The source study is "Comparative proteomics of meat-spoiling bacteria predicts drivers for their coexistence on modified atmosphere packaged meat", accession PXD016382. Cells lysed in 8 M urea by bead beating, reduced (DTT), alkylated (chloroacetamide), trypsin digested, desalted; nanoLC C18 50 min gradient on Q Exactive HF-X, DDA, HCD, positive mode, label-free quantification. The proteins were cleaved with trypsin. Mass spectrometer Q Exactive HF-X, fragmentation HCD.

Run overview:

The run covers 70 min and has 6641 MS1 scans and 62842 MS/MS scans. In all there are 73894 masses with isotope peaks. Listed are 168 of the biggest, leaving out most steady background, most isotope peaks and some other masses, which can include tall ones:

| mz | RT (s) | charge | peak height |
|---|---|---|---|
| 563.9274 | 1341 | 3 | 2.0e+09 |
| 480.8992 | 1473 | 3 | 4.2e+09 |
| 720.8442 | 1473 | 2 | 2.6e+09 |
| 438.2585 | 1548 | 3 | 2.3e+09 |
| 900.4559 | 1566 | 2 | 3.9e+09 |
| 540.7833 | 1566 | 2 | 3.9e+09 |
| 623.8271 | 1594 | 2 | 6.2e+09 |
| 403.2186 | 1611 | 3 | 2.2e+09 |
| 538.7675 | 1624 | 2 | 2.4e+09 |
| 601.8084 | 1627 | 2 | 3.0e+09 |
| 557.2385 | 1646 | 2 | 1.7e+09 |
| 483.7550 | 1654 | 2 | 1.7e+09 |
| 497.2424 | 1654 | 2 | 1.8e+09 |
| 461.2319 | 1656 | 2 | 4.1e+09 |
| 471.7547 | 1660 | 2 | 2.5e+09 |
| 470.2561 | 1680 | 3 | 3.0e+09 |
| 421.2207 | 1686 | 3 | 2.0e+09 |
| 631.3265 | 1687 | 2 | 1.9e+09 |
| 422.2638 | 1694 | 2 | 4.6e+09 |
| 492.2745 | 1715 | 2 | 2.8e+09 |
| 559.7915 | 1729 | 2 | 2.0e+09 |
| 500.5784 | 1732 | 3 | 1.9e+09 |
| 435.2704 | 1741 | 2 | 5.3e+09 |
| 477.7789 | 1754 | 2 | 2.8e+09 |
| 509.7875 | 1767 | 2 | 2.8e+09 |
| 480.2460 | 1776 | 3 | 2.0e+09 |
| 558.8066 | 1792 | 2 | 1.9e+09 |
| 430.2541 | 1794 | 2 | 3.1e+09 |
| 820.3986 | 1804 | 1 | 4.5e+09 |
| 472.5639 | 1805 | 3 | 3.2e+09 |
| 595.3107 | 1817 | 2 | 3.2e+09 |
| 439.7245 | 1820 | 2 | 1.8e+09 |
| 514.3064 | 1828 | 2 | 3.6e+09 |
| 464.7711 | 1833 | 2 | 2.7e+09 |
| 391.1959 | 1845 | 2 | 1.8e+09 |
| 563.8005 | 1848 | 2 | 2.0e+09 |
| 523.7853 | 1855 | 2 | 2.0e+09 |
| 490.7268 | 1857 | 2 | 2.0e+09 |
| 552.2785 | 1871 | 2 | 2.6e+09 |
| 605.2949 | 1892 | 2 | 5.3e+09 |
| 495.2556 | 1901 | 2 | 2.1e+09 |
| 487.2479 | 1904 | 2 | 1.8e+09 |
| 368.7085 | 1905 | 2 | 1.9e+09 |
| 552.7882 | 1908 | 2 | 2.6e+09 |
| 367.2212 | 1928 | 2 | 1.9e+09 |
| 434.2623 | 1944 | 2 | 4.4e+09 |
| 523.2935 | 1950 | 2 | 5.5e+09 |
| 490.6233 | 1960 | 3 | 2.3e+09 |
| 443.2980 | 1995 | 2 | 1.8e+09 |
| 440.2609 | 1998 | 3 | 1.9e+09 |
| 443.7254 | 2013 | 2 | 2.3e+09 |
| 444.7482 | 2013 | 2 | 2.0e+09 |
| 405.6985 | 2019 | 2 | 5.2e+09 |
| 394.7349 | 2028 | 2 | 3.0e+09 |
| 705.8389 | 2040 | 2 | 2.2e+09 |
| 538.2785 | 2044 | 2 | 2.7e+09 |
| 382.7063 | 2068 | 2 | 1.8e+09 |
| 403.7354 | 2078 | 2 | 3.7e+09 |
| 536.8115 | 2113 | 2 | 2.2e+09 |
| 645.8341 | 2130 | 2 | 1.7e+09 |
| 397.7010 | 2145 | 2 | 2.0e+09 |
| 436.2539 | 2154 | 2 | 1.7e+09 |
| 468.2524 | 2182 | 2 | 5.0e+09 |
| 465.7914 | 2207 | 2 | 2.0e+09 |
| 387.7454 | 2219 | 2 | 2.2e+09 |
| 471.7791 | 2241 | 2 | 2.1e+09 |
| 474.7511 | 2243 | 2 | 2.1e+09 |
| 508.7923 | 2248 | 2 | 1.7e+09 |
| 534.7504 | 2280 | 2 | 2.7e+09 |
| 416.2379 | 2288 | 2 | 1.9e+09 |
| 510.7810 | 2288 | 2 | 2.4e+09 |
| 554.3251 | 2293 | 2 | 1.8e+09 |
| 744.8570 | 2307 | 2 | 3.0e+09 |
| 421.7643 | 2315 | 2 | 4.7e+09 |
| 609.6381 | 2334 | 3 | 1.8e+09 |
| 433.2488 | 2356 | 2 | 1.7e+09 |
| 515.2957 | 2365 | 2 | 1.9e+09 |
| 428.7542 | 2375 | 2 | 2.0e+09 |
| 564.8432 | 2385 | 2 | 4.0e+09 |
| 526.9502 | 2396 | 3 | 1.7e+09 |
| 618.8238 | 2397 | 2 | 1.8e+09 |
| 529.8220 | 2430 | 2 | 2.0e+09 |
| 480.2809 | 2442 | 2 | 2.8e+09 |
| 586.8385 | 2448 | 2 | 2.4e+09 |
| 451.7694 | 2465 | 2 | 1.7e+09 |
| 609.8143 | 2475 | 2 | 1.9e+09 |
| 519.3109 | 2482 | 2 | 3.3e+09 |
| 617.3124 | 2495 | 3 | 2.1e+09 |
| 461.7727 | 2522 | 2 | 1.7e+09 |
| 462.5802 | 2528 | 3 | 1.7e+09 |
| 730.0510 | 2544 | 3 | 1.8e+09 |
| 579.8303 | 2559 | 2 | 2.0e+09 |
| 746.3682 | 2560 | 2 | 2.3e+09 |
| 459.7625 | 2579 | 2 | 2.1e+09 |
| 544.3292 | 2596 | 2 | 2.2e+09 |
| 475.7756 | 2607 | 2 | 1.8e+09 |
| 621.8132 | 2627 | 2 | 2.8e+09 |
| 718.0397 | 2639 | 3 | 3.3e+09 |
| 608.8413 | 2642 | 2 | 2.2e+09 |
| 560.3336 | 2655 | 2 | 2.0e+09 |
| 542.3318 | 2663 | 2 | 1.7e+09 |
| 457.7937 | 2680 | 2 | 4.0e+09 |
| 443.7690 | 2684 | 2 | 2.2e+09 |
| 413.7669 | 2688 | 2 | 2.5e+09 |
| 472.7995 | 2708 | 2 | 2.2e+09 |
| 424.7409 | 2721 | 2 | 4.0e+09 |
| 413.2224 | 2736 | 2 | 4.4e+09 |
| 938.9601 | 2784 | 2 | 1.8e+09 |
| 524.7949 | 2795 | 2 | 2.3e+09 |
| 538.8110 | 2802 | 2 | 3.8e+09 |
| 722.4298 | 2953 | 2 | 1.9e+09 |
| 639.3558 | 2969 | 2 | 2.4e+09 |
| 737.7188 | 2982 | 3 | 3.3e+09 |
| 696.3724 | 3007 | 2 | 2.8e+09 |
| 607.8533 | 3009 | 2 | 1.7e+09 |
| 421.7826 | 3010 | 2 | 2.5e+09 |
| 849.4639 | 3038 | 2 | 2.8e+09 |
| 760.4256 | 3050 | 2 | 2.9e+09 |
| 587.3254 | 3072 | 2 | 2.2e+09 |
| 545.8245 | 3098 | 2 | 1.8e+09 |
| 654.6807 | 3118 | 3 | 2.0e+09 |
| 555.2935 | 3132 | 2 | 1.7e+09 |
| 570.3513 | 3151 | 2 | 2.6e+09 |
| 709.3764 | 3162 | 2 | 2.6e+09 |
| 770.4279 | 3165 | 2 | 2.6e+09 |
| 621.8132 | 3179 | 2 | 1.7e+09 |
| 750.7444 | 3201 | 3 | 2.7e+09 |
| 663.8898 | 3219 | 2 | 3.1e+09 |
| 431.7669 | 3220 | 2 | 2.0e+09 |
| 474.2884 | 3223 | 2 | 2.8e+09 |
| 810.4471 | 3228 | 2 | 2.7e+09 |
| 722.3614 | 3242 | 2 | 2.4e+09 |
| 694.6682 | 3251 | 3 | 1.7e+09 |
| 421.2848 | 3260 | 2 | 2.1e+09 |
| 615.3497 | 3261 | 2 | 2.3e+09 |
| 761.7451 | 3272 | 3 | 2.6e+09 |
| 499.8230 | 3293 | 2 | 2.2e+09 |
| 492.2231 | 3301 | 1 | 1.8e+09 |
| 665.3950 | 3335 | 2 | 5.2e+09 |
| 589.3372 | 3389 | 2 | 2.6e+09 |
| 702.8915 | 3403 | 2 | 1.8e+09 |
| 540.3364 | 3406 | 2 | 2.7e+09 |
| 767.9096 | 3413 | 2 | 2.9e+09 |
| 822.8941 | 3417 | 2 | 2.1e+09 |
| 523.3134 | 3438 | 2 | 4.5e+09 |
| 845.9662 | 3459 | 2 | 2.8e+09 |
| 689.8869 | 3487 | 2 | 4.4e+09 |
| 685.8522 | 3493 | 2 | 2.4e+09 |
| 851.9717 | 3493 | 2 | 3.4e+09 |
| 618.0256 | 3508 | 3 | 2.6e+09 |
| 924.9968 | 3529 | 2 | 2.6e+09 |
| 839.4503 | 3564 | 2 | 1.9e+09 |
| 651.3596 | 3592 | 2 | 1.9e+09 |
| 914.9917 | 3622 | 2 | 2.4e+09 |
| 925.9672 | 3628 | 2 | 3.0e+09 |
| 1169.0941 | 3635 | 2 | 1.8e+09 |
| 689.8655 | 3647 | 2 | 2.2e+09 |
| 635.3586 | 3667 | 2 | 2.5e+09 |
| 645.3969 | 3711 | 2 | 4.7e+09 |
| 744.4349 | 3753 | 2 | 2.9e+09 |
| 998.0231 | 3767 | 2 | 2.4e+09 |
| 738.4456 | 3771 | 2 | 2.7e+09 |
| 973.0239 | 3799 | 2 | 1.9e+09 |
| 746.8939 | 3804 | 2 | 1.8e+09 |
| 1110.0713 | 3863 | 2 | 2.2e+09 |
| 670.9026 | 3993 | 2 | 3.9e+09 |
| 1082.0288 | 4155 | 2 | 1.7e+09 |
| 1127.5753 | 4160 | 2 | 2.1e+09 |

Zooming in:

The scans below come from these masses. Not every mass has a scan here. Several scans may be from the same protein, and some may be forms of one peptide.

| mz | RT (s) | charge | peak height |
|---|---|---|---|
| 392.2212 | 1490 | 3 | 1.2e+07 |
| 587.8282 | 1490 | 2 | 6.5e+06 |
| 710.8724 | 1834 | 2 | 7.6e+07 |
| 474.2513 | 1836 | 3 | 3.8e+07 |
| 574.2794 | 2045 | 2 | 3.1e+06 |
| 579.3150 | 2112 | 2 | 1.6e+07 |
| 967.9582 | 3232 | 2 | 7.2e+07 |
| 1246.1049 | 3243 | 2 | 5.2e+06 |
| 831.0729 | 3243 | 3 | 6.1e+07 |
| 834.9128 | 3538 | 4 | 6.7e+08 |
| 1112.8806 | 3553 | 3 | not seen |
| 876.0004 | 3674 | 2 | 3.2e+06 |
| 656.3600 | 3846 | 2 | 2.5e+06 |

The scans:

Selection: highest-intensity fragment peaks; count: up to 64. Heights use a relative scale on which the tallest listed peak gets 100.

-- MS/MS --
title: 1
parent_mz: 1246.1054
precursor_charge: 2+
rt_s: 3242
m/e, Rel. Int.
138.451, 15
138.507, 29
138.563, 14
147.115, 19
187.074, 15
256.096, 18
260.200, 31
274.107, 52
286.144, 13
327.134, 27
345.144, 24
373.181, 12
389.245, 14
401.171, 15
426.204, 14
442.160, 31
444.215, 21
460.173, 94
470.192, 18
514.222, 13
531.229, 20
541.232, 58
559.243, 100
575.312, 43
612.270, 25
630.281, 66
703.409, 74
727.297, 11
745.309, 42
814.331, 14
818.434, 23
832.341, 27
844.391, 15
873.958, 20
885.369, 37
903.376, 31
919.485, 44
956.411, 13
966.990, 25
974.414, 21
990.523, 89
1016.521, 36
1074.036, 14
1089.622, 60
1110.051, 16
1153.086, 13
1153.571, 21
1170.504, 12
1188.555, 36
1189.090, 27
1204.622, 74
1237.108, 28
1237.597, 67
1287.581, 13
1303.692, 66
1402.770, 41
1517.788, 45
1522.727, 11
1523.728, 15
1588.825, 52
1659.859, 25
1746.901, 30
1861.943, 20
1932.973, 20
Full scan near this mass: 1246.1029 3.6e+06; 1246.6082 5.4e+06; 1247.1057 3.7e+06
Ions assigned:
147.115 y1
260.200 y2
389.245 y3
575.312 y5
703.409 y6
818.434 y7
919.485 y8
990.523 y9
1204.622 y11
1303.692 y12
1402.770 y13
1517.788 y14
1588.825 y15
1659.859 y16
1746.901 y17
873.958 y17 2+
1861.943 y18
1932.973 y19
966.990 y19 2+
1016.521 y20 2+
1074.036 y21 2+
187.074 b2
274.107 b3
345.144 b4
460.173 b5
559.243 b6
630.281 b7
745.309 b8
832.341 b9
903.376 b10
974.414 b11
1287.581 b14
256.096 b3-H2O
327.134 b4-H2O
442.160 b5-H2O
541.232 b6-H2O
612.270 b7-H2O
727.297 b8-H2O
814.331 b9-H2O
885.369 b10-H2O
956.411 b11-H2O
1170.504 b13-H2O
1237.108 prec-H2O 2+
1237.597 prec-NH3 2+
286.144 int(ADV)
401.171 int(DVAD)
444.215 int(KGEE)
Best candidate: DASADVADSAADVVDVATDKGEEIK
P(correct): 99%
From: YtxH domain-containing protein (RAK27_06805, A0AAW9K207)

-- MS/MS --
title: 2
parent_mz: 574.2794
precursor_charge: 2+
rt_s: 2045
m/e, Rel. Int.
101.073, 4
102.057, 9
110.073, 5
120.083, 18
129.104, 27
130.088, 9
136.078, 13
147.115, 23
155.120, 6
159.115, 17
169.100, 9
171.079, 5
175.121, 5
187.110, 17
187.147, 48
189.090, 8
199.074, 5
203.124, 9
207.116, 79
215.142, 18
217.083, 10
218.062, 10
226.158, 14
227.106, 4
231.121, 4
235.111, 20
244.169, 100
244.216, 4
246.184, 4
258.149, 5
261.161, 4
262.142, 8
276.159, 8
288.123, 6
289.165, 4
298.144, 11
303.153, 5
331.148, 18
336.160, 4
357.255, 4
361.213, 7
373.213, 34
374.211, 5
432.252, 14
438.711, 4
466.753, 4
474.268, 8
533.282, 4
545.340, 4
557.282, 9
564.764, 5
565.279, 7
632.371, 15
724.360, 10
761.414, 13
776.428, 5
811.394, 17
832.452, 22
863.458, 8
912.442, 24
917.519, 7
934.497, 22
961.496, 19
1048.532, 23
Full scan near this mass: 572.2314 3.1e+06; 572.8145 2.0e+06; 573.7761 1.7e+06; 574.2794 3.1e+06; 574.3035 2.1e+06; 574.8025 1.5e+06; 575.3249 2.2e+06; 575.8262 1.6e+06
Ions assigned:
147.115 y1
276.159 y2
373.213 y3
724.360 y6
811.394 y7
912.442 y8
235.111 b2
336.160 b3
129.104 y1-H2O
130.088 y1-NH3
258.149 y2-H2O
207.116 a2
102.057 immonium E
120.083 immonium F
136.078 immonium Y
Best candidate: SFTSSYTPEK isolated at M+1
P(correct): 99%
From: AI-2E family transporter (RAK27_17370, A0AAW9JXS6)

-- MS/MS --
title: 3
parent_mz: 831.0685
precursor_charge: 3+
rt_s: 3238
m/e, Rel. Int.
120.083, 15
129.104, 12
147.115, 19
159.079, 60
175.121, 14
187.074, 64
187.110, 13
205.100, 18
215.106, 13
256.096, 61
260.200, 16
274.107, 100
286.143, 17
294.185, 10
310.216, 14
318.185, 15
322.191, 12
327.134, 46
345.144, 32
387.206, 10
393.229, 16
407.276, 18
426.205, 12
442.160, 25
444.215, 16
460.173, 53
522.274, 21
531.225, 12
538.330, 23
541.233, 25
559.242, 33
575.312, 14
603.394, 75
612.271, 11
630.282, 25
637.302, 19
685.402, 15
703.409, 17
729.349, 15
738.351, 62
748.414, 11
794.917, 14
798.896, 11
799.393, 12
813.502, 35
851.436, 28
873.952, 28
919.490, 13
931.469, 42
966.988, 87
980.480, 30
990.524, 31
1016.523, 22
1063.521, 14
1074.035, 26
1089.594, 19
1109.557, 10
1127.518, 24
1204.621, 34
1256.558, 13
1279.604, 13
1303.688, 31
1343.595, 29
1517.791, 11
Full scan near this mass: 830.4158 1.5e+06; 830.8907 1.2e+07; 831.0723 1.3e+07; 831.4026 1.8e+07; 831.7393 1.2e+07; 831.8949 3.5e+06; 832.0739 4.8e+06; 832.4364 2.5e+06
The same neutral mass as scan 1, in a different charge state and at about the same time. The peaks in common include scan 1's y9, y11, y12, y14, y17 2+, y19 2+, y20 2+ and y21 2+.
Ions assigned:
147.115 y1
260.200 y2
575.312 y5
703.409 y6
919.490 y8
990.524 y9
1089.594 y10
1204.621 y11
1303.688 y12
1517.791 y14
794.917 y15 2+
873.952 y17 2+
931.469 y18 2+
966.988 y19 2+
1016.523 y20 2+
1074.035 y21 2+
1109.557 y22 2+
187.074 b2
274.107 b3
345.144 b4
460.173 b5
559.242 b6
630.282 b7
129.104 y1-H2O
685.402 y6-H2O
256.096 b3-H2O
327.134 b4-H2O
442.160 b5-H2O
541.233 b6-H2O
612.271 b7-H2O
159.079 a2
187.110 int(DV-CO)
215.106 int(DV)
286.143 int(ADV)
444.215 int(KGEE)
Best candidate: DASADVADSAADVVDVATDKGEEIK
P(correct): 99%
From: YtxH domain-containing protein (RAK27_06805, A0AAW9K207)
Likely also present: FGISEM[Oxidation]EITDEAFR, 2+, precursor 830.89. Ions: y1 175.121, b2 205.100, b3 318.185, y2 322.191, y3 393.229, y4 522.274, y5 637.302, y6 738.351, y7 851.436, y8 980.480, y9 1127.518, y10 1256.558, y11 1343.595

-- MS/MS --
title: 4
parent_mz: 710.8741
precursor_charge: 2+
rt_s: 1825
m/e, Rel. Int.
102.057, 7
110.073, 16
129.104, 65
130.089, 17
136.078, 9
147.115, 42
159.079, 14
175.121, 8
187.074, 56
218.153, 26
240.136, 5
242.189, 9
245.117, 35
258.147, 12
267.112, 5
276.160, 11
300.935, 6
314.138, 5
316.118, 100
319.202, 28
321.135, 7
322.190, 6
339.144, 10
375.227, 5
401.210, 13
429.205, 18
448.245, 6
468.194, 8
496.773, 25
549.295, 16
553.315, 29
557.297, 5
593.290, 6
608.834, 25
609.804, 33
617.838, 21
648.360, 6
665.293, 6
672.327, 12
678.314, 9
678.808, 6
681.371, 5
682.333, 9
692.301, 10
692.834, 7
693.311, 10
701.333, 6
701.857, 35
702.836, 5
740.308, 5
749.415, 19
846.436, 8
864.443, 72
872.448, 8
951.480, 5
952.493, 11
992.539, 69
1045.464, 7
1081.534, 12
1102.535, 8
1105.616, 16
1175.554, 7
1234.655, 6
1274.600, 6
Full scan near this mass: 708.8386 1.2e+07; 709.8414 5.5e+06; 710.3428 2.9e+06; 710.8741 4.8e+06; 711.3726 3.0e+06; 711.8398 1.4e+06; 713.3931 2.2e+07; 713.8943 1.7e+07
Ions assigned:
147.115 y1
218.153 y2
319.202 y3
448.245 y4
549.295 y5
648.360 y6
749.415 y7
864.443 y8
992.539 y9
496.773 y9 2+
1105.616 y10
553.315 y10 2+
617.838 y11 2+
187.074 b2
316.118 b3
429.205 b4
557.297 b5
672.327 b6
872.448 b8
1102.535 b10
129.104 y1-H2O
130.089 y1-NH3
846.436 y8-H2O
608.834 y11-H2O 2+
593.290 b11-H2O 2+
159.079 a2
401.210 a4
242.189 int(IK)
102.057 immonium E
Best candidate: GEEIKDTVTETAK
P(correct): 99%
From: YtxH domain-containing protein (RAK27_06805, A0AAW9K207)

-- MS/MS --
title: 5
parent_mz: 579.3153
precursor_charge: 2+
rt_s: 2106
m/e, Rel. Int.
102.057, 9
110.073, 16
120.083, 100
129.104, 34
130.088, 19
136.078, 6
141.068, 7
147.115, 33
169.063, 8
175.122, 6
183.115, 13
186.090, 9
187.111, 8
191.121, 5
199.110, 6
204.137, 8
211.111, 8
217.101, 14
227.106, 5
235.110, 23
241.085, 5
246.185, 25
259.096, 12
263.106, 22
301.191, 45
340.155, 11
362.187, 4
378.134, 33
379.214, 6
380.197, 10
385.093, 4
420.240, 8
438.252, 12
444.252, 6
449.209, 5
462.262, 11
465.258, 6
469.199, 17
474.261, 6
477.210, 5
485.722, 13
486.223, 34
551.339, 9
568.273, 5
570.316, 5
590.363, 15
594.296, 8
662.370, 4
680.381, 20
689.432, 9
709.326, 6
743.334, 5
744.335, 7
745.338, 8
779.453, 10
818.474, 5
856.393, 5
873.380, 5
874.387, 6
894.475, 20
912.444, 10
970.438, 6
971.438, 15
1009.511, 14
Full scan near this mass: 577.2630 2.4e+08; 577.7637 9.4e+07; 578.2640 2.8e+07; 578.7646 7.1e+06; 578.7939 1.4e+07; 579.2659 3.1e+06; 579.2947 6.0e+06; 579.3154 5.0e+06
Ions assigned:
147.115 y1
246.185 y2
462.262 y4
590.363 y5
689.432 y6
818.474 y7
474.261 y8 2+
211.111 b2
340.155 b3
469.199 b4
568.273 b5
912.444 b8
129.104 y1-H2O
130.088 y1-NH3
444.252 y4-H2O
465.258 y8-H2O 2+
183.115 a2
102.057 immonium E
Best candidate: [Gln->pyro-Glu]-QVEEVKSEVK
P(correct): 99%
From: YtxH domain-containing protein (RAK27_06805, A0AAW9K207)

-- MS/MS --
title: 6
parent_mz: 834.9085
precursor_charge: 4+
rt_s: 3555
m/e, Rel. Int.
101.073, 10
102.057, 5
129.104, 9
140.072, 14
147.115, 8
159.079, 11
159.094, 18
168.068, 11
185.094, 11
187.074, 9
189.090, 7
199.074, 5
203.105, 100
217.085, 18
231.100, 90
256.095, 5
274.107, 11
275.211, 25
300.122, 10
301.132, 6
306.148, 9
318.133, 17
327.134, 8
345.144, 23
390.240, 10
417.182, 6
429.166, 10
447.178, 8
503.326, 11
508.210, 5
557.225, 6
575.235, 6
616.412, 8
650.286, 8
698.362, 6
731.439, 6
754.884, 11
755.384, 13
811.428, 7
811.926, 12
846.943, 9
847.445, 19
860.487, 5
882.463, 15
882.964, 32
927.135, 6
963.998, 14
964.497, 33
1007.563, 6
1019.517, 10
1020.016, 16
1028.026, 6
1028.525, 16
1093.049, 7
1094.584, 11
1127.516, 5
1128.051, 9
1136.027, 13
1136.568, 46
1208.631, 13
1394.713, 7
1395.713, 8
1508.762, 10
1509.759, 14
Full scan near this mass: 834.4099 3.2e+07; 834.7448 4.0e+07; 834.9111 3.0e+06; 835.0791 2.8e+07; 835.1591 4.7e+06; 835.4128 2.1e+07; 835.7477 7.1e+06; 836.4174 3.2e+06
Compared with scan 1, this peptide measures about 845.41 Da heavier. The peaks in common include that scan's b2, b3, b4 and y1.
Ions assigned:
147.115 y1
882.964 y16 2+
187.074 b2
274.107 b3
345.144 b4
129.104 y1-H2O
1208.631 y23-H2O 2+
256.095 b3-H2O
327.134 b4-H2O
159.079 a2
102.057 immonium E
Best candidate: DASADVADSAADVVDVATDKGEEIKDTVTETAK
P(correct): 60%
From: YtxH domain-containing protein (RAK27_06805, A0AAW9K207), if the peptide is right

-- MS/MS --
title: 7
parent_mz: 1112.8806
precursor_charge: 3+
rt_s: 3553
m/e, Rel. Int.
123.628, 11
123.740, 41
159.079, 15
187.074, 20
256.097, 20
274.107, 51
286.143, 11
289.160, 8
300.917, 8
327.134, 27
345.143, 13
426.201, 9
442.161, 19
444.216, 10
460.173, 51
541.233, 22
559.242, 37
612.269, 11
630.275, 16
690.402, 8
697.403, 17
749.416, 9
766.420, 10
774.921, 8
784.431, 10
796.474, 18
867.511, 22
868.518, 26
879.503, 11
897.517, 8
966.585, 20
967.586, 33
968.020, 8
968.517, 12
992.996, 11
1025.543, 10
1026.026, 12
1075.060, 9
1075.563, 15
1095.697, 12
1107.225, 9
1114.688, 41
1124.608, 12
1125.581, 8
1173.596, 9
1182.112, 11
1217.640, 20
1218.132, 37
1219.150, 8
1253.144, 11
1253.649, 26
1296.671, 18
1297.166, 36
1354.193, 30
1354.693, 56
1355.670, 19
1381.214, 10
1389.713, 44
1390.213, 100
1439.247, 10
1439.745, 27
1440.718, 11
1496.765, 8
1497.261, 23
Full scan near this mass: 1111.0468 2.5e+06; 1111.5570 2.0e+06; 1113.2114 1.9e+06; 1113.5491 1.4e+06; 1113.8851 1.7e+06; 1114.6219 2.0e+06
Against scan 1, this peptide measures about 845.42 Da heavier. Recurring here: that scan's b2, b3, b4, b5, b6 and b7. Shifted by that mass, divided by the ion's charge: scan 1's y17 2+ to 1296.671 (y25 2+ here), y19 2+ to 1389.713 (y27 2+ here), y20 2+ to 1439.247 (y28 2+ here), y21 2+ to 1496.765 (y29 2+ here).
Ions assigned:
749.416 y7
774.921 y14 2+
968.020 y18 2+
1075.060 y20 2+
1124.608 y21 2+
1182.112 y22 2+
1253.144 y24 2+
1296.671 y25 2+
1354.193 y26 2+
1389.713 y27 2+
1439.247 y28 2+
1496.765 y29 2+
187.074 b2
274.107 b3
345.143 b4
460.173 b5
559.242 b6
630.275 b7
1217.640 y11-NH3
1173.596 y22-NH3 2+
256.097 b3-H2O
327.134 b4-H2O
442.161 b5-H2O
541.233 b6-H2O
612.269 b7-H2O
159.079 a2
286.143 int(ADV)
444.216 int(KGEE)
968.517 y18 2+ isotope
1075.563 y20 2+ isotope
1253.649 y24 2+ isotope
1297.166 y25 2+ isotope
1354.693 y26 2+ isotope
1390.213 y27 2+ isotope
1439.745 y28 2+ isotope
1497.261 y29 2+ isotope
Best candidate: DASADVADSAADVVDVATDKGEEIKDTVTETAK
P(correct): 90%
From: YtxH domain-containing protein (RAK27_06805, A0AAW9K207)

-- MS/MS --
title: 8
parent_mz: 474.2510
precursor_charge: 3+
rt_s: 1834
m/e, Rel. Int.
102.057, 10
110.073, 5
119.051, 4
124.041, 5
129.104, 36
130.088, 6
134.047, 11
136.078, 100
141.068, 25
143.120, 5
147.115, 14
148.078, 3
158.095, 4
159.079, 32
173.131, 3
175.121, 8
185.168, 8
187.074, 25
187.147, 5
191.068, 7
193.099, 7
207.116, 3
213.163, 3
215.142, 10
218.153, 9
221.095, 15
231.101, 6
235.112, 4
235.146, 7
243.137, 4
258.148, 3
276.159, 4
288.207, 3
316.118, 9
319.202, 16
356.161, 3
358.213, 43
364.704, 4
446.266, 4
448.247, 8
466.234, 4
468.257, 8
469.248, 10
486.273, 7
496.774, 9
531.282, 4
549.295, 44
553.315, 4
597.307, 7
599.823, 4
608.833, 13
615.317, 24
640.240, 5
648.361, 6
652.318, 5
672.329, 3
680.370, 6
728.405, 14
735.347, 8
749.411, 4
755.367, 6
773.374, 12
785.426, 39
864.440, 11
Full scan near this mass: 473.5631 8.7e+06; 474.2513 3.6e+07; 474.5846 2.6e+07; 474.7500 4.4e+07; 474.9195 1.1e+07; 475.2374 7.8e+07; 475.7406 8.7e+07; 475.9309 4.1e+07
The same neutral mass as scan 4, at another charge and at about the same time. Shared peaks include scan 4's y3, y4, y5, y6, y7, y8, y9 2+ and y10 2+.
Ions assigned:
147.115 y1
218.153 y2
319.202 y3
448.247 y4
549.295 y5
648.361 y6
749.411 y7
864.440 y8
496.774 y9 2+
553.315 y10 2+
187.074 b2
316.118 b3
672.329 b6
773.374 b7
129.104 y1-H2O
130.088 y1-NH3
531.282 y5-H2O
608.833 y11-H2O 2+
755.367 b7-H2O
159.079 a2
102.057 immonium E
Best candidate: GEEIKDTVTETAK
P(correct): 99%
From: YtxH domain-containing protein (RAK27_06805, A0AAW9K207)
Likely also present: YGIEQPGGK, 2+, precursor 474.75. Ions: b2 221.095, y4 358.213, y5 486.273, y6 615.317, y7 728.405, y8 785.426

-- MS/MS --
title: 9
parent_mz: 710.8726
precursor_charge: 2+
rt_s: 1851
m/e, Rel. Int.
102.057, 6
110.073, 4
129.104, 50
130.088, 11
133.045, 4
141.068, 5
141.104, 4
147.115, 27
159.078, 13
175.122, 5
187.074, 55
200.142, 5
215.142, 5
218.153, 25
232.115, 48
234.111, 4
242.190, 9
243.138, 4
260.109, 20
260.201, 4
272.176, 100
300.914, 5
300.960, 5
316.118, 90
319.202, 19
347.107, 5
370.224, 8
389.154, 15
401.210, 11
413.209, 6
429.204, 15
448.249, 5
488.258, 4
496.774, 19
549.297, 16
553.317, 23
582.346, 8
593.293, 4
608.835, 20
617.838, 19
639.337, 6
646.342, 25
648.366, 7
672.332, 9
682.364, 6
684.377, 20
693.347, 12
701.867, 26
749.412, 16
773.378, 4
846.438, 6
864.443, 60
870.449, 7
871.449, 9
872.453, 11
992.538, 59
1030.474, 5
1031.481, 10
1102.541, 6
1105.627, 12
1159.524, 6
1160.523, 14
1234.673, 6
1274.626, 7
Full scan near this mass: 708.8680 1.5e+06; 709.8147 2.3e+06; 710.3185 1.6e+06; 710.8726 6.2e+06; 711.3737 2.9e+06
The same neutral mass as scan 8, in a different charge state and at about the same time. Recurring here: that scan's y3, y4, y5, y6, y7, y8, y9 2+ and y10 2+.
Ions assigned:
147.115 y1
218.153 y2
319.202 y3
448.249 y4
549.297 y5
648.366 y6
749.412 y7
864.443 y8
992.538 y9
496.774 y9 2+
1105.627 y10
553.317 y10 2+
1234.673 y11
617.838 y11 2+
682.364 y12 2+
187.074 b2
316.118 b3
429.204 b4
672.332 b6
773.378 b7
872.453 b8
1102.541 b10
1274.626 b12
129.104 y1-H2O
130.088 y1-NH3
200.142 y2-H2O
846.438 y8-H2O
488.258 y9-NH3 2+
608.835 y11-H2O 2+
593.293 b11-H2O 2+
159.078 a2
401.210 a4
701.867 prec-H2O 2+
215.142 int(EI-CO)
242.190 int(IK)
243.138 int(EI)
102.057 immonium E
Best candidate: GEEIKDTVTETAK
P(correct): 99%
From: YtxH domain-containing protein (RAK27_06805, A0AAW9K207)
Likely also present: C[Carbamidomethyl]VEC[Carbamidomethyl]GEPVTDPR, 2+, precursor 709.81. Ions: y1 175.122, b2 260.109, y2 272.176, b3 389.154, y6 684.377, y8 870.449, y9 1030.474, y10 1159.524

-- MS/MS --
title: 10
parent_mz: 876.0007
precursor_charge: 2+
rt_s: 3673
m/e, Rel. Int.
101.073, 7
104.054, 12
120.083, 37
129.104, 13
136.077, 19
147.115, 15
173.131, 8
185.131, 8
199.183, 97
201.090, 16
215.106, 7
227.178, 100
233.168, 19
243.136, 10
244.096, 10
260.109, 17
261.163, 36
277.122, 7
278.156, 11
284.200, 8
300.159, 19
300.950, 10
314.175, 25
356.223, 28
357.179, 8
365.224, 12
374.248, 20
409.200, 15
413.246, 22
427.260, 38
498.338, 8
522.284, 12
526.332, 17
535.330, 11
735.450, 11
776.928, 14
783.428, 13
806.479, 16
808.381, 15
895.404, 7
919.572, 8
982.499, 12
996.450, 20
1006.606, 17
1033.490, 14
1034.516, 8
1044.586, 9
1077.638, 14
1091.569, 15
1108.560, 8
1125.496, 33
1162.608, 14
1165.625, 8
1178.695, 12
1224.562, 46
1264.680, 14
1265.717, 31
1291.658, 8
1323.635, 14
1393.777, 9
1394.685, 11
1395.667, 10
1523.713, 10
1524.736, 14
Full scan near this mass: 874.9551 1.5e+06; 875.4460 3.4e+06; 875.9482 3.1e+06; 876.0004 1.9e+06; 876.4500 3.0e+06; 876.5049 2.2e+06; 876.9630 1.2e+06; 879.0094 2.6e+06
Ions assigned:
147.115 y1
365.224 y3
535.330 y5
735.450 y7
806.479 y8
919.572 y9
1006.606 y10
1077.638 y11
1178.695 y12
1265.717 y13
1393.777 y14
227.178 b2
129.104 y1-H2O
199.183 a2
284.200 int(LGI)
101.073 immonium Q
104.054 immonium M
120.083 immonium F
Best candidate: ILMQSTASLASLGIFAK
P(correct): 99%
From: AI-2E family transporter (RAK27_17370, A0AAW9JXS6)
Likely also present: LIEAVVETDEELMMK, 2+, precursor 875.44. Ions: y2 278.156, b3 356.223, y3 409.200, b4 427.260, y4 522.284, b5 526.332, y7 895.404, y8 996.450, y9 1125.496, y10 1224.562, y11 1323.635, y13 1523.713

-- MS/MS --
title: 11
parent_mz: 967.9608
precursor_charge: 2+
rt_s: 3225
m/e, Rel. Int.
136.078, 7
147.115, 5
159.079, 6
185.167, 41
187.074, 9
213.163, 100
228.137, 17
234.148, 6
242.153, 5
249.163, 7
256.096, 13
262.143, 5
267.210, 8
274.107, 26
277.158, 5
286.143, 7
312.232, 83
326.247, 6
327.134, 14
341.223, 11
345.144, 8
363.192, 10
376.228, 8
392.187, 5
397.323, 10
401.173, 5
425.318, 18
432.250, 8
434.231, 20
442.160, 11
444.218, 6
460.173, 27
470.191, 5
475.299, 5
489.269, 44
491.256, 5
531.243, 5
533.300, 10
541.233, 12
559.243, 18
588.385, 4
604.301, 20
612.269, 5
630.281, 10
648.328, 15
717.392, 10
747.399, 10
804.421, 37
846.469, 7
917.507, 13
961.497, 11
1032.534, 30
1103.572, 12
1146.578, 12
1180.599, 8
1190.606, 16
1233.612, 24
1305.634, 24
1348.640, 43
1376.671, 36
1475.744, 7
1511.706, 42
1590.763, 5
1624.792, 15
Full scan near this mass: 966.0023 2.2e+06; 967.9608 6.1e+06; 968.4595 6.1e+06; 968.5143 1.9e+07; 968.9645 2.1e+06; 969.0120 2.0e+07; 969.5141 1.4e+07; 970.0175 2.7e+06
Relative to scan 3, this peptide measures about 556.28 Da lighter. Recurring here: that scan's b2, b3, b4, b5, b6, b7 and y1. Moved by the same mass: scan 3's y12 to 747.399 (y7 here), y14 to 961.497 (y9 here).
Ions assigned:
147.115 y1
262.143 y2
363.192 y3
434.231 y4
533.300 y5
648.328 y6
747.399 y7
846.469 y8
961.497 y9
1032.534 y10
1103.572 y11
1190.606 y12
1305.634 y13
1376.671 y14
1475.744 y15
1590.763 y16
187.074 b2
274.107 b3
345.144 b4
460.173 b5
559.243 b6
630.281 b7
256.096 b3-H2O
327.134 b4-H2O
442.160 b5-H2O
541.233 b6-H2O
612.269 b7-H2O
159.079 a2
286.143 int(ADV)
401.173 int(DVAD)
Best candidate: DASADVADSAADVVDVATDK
P(correct): 99%
From: YtxH domain-containing protein (RAK27_06805, A0AAW9K207)
Likely also present: LVVLYDSNDISLDGPTSK, 2+, precursor 968.51. Ions: b2 213.163, y2 234.148, b3 312.232, b4 425.318, y4 432.250, b5 588.385, y6 604.301, y7 717.392, y8 804.421, y9 917.507, y11 1146.578, y12 1233.612, y13 1348.640, y14 1511.706, y15 1624.792

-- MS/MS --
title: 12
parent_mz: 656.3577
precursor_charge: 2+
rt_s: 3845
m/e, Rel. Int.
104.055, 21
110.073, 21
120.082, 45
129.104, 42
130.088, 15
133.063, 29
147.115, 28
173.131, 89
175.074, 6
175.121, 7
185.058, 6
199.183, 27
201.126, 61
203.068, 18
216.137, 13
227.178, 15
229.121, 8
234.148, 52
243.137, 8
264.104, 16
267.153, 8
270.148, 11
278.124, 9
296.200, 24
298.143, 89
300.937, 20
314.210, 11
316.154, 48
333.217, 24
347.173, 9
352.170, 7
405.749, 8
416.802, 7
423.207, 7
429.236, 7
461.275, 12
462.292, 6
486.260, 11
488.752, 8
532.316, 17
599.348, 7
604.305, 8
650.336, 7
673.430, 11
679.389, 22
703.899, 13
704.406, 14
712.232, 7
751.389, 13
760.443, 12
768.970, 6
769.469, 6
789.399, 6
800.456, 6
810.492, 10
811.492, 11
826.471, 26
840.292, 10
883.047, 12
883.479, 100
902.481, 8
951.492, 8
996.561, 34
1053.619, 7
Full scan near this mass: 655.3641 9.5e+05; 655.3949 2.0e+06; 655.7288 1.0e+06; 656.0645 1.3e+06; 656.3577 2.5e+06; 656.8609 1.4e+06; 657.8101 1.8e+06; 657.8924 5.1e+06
Ions assigned:
147.115 y1
234.148 y2
333.217 y3
461.275 y4
532.316 y5
679.389 y6
883.479 y8
996.561 y9
203.068 b2
316.154 b3
429.236 b4
486.260 b5
129.104 y1-H2O
130.088 y1-NH3
216.137 y2-H2O
185.058 b2-H2O
298.143 b3-H2O
175.074 a2
173.131 int(SL-CO)
199.183 int(LL-CO)
201.126 int(SL)
227.178 int(LL)
296.200 int(SLL-H2O)
314.210 int(SLL)
347.173 int(FAQ)
352.170 int(GFF)
423.207 int(GFFA)
120.082 immonium F
Best candidate: DSLLGFFAQVSK
P(correct): 99%
From: AI-2E family transporter (RAK27_17370, A0AAW9JXS6)

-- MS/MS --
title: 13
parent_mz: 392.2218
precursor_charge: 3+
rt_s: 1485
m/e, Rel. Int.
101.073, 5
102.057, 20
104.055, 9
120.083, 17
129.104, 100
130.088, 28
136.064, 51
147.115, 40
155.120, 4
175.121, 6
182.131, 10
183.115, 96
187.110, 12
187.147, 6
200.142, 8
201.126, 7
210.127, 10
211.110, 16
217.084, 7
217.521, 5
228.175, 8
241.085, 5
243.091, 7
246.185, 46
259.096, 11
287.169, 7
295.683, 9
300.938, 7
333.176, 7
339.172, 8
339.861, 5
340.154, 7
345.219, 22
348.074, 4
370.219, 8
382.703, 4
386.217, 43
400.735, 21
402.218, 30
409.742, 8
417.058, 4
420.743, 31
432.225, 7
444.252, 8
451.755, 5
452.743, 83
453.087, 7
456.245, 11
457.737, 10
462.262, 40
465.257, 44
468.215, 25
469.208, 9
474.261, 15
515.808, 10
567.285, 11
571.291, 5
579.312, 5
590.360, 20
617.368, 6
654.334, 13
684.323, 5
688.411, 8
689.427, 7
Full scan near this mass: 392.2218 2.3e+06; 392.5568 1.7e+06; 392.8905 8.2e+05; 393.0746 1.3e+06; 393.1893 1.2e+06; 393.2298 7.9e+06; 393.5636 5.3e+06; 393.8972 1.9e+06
Compared with scan 5, the neutral mass is about 17.03 Da heavier. Shared peaks include that scan's y1, y2, y4, y5, y6 and y8 2+.
Ions assigned:
147.115 y1
246.185 y2
462.262 y4
590.360 y5
295.683 y5 2+
689.427 y6
345.219 y6 2+
409.742 y7 2+
474.261 y8 2+
129.104 y1-H2O
130.088 y1-NH3
228.175 y2-H2O
444.252 y4-H2O
287.169 y5-NH3 2+
400.735 y7-H2O 2+
465.257 y8-H2O 2+
210.127 b2-H2O
211.110 b2-NH3
339.172 b3-H2O
340.154 b3-NH3
468.215 b4-H2O
567.285 b5-H2O
101.073 a1
200.142 a2
386.217 prec-H2O 3+
217.084 int(SE)
241.085 int(EE-H2O)
259.096 int(EE)
102.057 immonium E
Best candidate: QVEEVKSEVK
P(correct): 99%
From: YtxH domain-containing protein (RAK27_06805, A0AAW9K207)

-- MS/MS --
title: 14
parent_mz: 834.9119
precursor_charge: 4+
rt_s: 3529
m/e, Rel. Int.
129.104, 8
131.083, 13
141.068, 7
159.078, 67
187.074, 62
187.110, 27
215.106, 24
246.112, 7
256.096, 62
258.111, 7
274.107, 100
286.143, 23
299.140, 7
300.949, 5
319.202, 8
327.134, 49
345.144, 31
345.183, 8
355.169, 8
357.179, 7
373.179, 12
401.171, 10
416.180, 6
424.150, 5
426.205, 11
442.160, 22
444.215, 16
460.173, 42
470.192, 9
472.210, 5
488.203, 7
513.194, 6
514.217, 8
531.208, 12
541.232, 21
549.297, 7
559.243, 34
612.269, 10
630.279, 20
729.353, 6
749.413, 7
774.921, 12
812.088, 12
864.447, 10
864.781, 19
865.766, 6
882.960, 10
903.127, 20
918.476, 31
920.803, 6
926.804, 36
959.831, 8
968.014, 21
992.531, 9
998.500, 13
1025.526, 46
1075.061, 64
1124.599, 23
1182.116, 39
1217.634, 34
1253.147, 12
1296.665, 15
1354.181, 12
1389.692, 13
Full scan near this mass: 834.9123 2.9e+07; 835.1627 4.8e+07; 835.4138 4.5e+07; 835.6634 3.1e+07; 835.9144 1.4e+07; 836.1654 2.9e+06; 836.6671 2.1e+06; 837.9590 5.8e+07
The same neutral mass as scan 7, in a different charge state and at about the same time. Shared peaks include scan 7's y18 2+, y20 2+, y21 2+, y22 2+, y24 2+, y25 2+, y26 2+ and y27 2+.
Ions assigned:
319.202 y3
549.297 y5
749.413 y7
864.447 y8
992.531 y9
774.921 y14 2+
882.960 y16 2+
918.476 y17 2+
968.014 y18 2+
1025.526 y19 2+
1075.061 y20 2+
1124.599 y21 2+
1182.116 y22 2+
1217.634 y23 2+
812.088 y23 3+
1253.147 y24 2+
1296.665 y25 2+
864.781 y25 3+
1354.181 y26 2+
903.127 y26 3+
1389.692 y27 2+
926.804 y27 3+
959.831 y28 3+
187.074 b2
274.107 b3
345.144 b4
460.173 b5
559.243 b6
630.279 b7
129.104 y1-H2O
256.096 b3-H2O
327.134 b4-H2O
442.160 b5-H2O
541.232 b6-H2O
612.269 b7-H2O
159.078 a2
246.112 a3
187.110 int(DV-CO)
215.106 int(DV)
258.111 int(AAD)
286.143 int(ADV)
345.183 int(TDK)
357.179 int(ADVA)
373.179 int(SADV)
401.171 int(DVAD)
444.215 int(KGEE)
Best candidate: DASADVADSAADVVDVATDKGEEIKDTVTETAK
P(correct): 99%
From: YtxH domain-containing protein (RAK27_06805, A0AAW9K207)

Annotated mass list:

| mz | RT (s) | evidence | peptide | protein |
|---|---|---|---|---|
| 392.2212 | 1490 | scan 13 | QVEEVKSEVK | YtxH domain-containing protein (A0AAW9K207) |
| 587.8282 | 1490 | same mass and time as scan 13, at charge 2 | QVEEVKSEVK | YtxH domain-containing protein (A0AAW9K207) |
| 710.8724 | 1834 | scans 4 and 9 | GEEIKDTVTETAK | YtxH domain-containing protein (A0AAW9K207) |
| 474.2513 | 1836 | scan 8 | GEEIKDTVTETAK | YtxH domain-containing protein (A0AAW9K207) |
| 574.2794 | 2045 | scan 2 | SFTSSYTPEK isolated at M+1 | AI-2E family transporter (A0AAW9JXS6) |
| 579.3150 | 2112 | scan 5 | [Gln->pyro-Glu]-QVEEVKSEVK | YtxH domain-containing protein (A0AAW9K207) |
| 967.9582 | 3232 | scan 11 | DASADVADSAADVVDVATDK | YtxH domain-containing protein (A0AAW9K207) |
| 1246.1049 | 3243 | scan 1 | DASADVADSAADVVDVATDKGEEIK | YtxH domain-containing protein (A0AAW9K207) |
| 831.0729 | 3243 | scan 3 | DASADVADSAADVVDVATDKGEEIK | YtxH domain-containing protein (A0AAW9K207) |
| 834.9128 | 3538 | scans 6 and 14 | DASADVADSAADVVDVATDKGEEIKDTVTETAK | YtxH domain-containing protein (A0AAW9K207) |
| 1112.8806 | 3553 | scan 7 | DASADVADSAADVVDVATDKGEEIKDTVTETAK | YtxH domain-containing protein (A0AAW9K207) |
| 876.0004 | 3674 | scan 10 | ILMQSTASLASLGIFAK | AI-2E family transporter (A0AAW9JXS6) |
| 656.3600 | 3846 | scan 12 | DSLLGFFAQVSK | AI-2E family transporter (A0AAW9JXS6) |

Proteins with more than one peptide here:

- Scans 1, 3, 4, 5, 7, 8, 9, 11, 13 and 14: 5 peptides of YtxH domain-containing protein (RAK27_06805, A0AAW9K207). These scans cover residues 108-140 and 167-176 of its 177 residues. Scan 6 may belong here too.
- Scans 2, 10 and 12: 3 peptides of AI-2E family transporter (RAK27_17370, A0AAW9JXS6). These scans cover residues 150-176 and 200-211 of its 385 residues.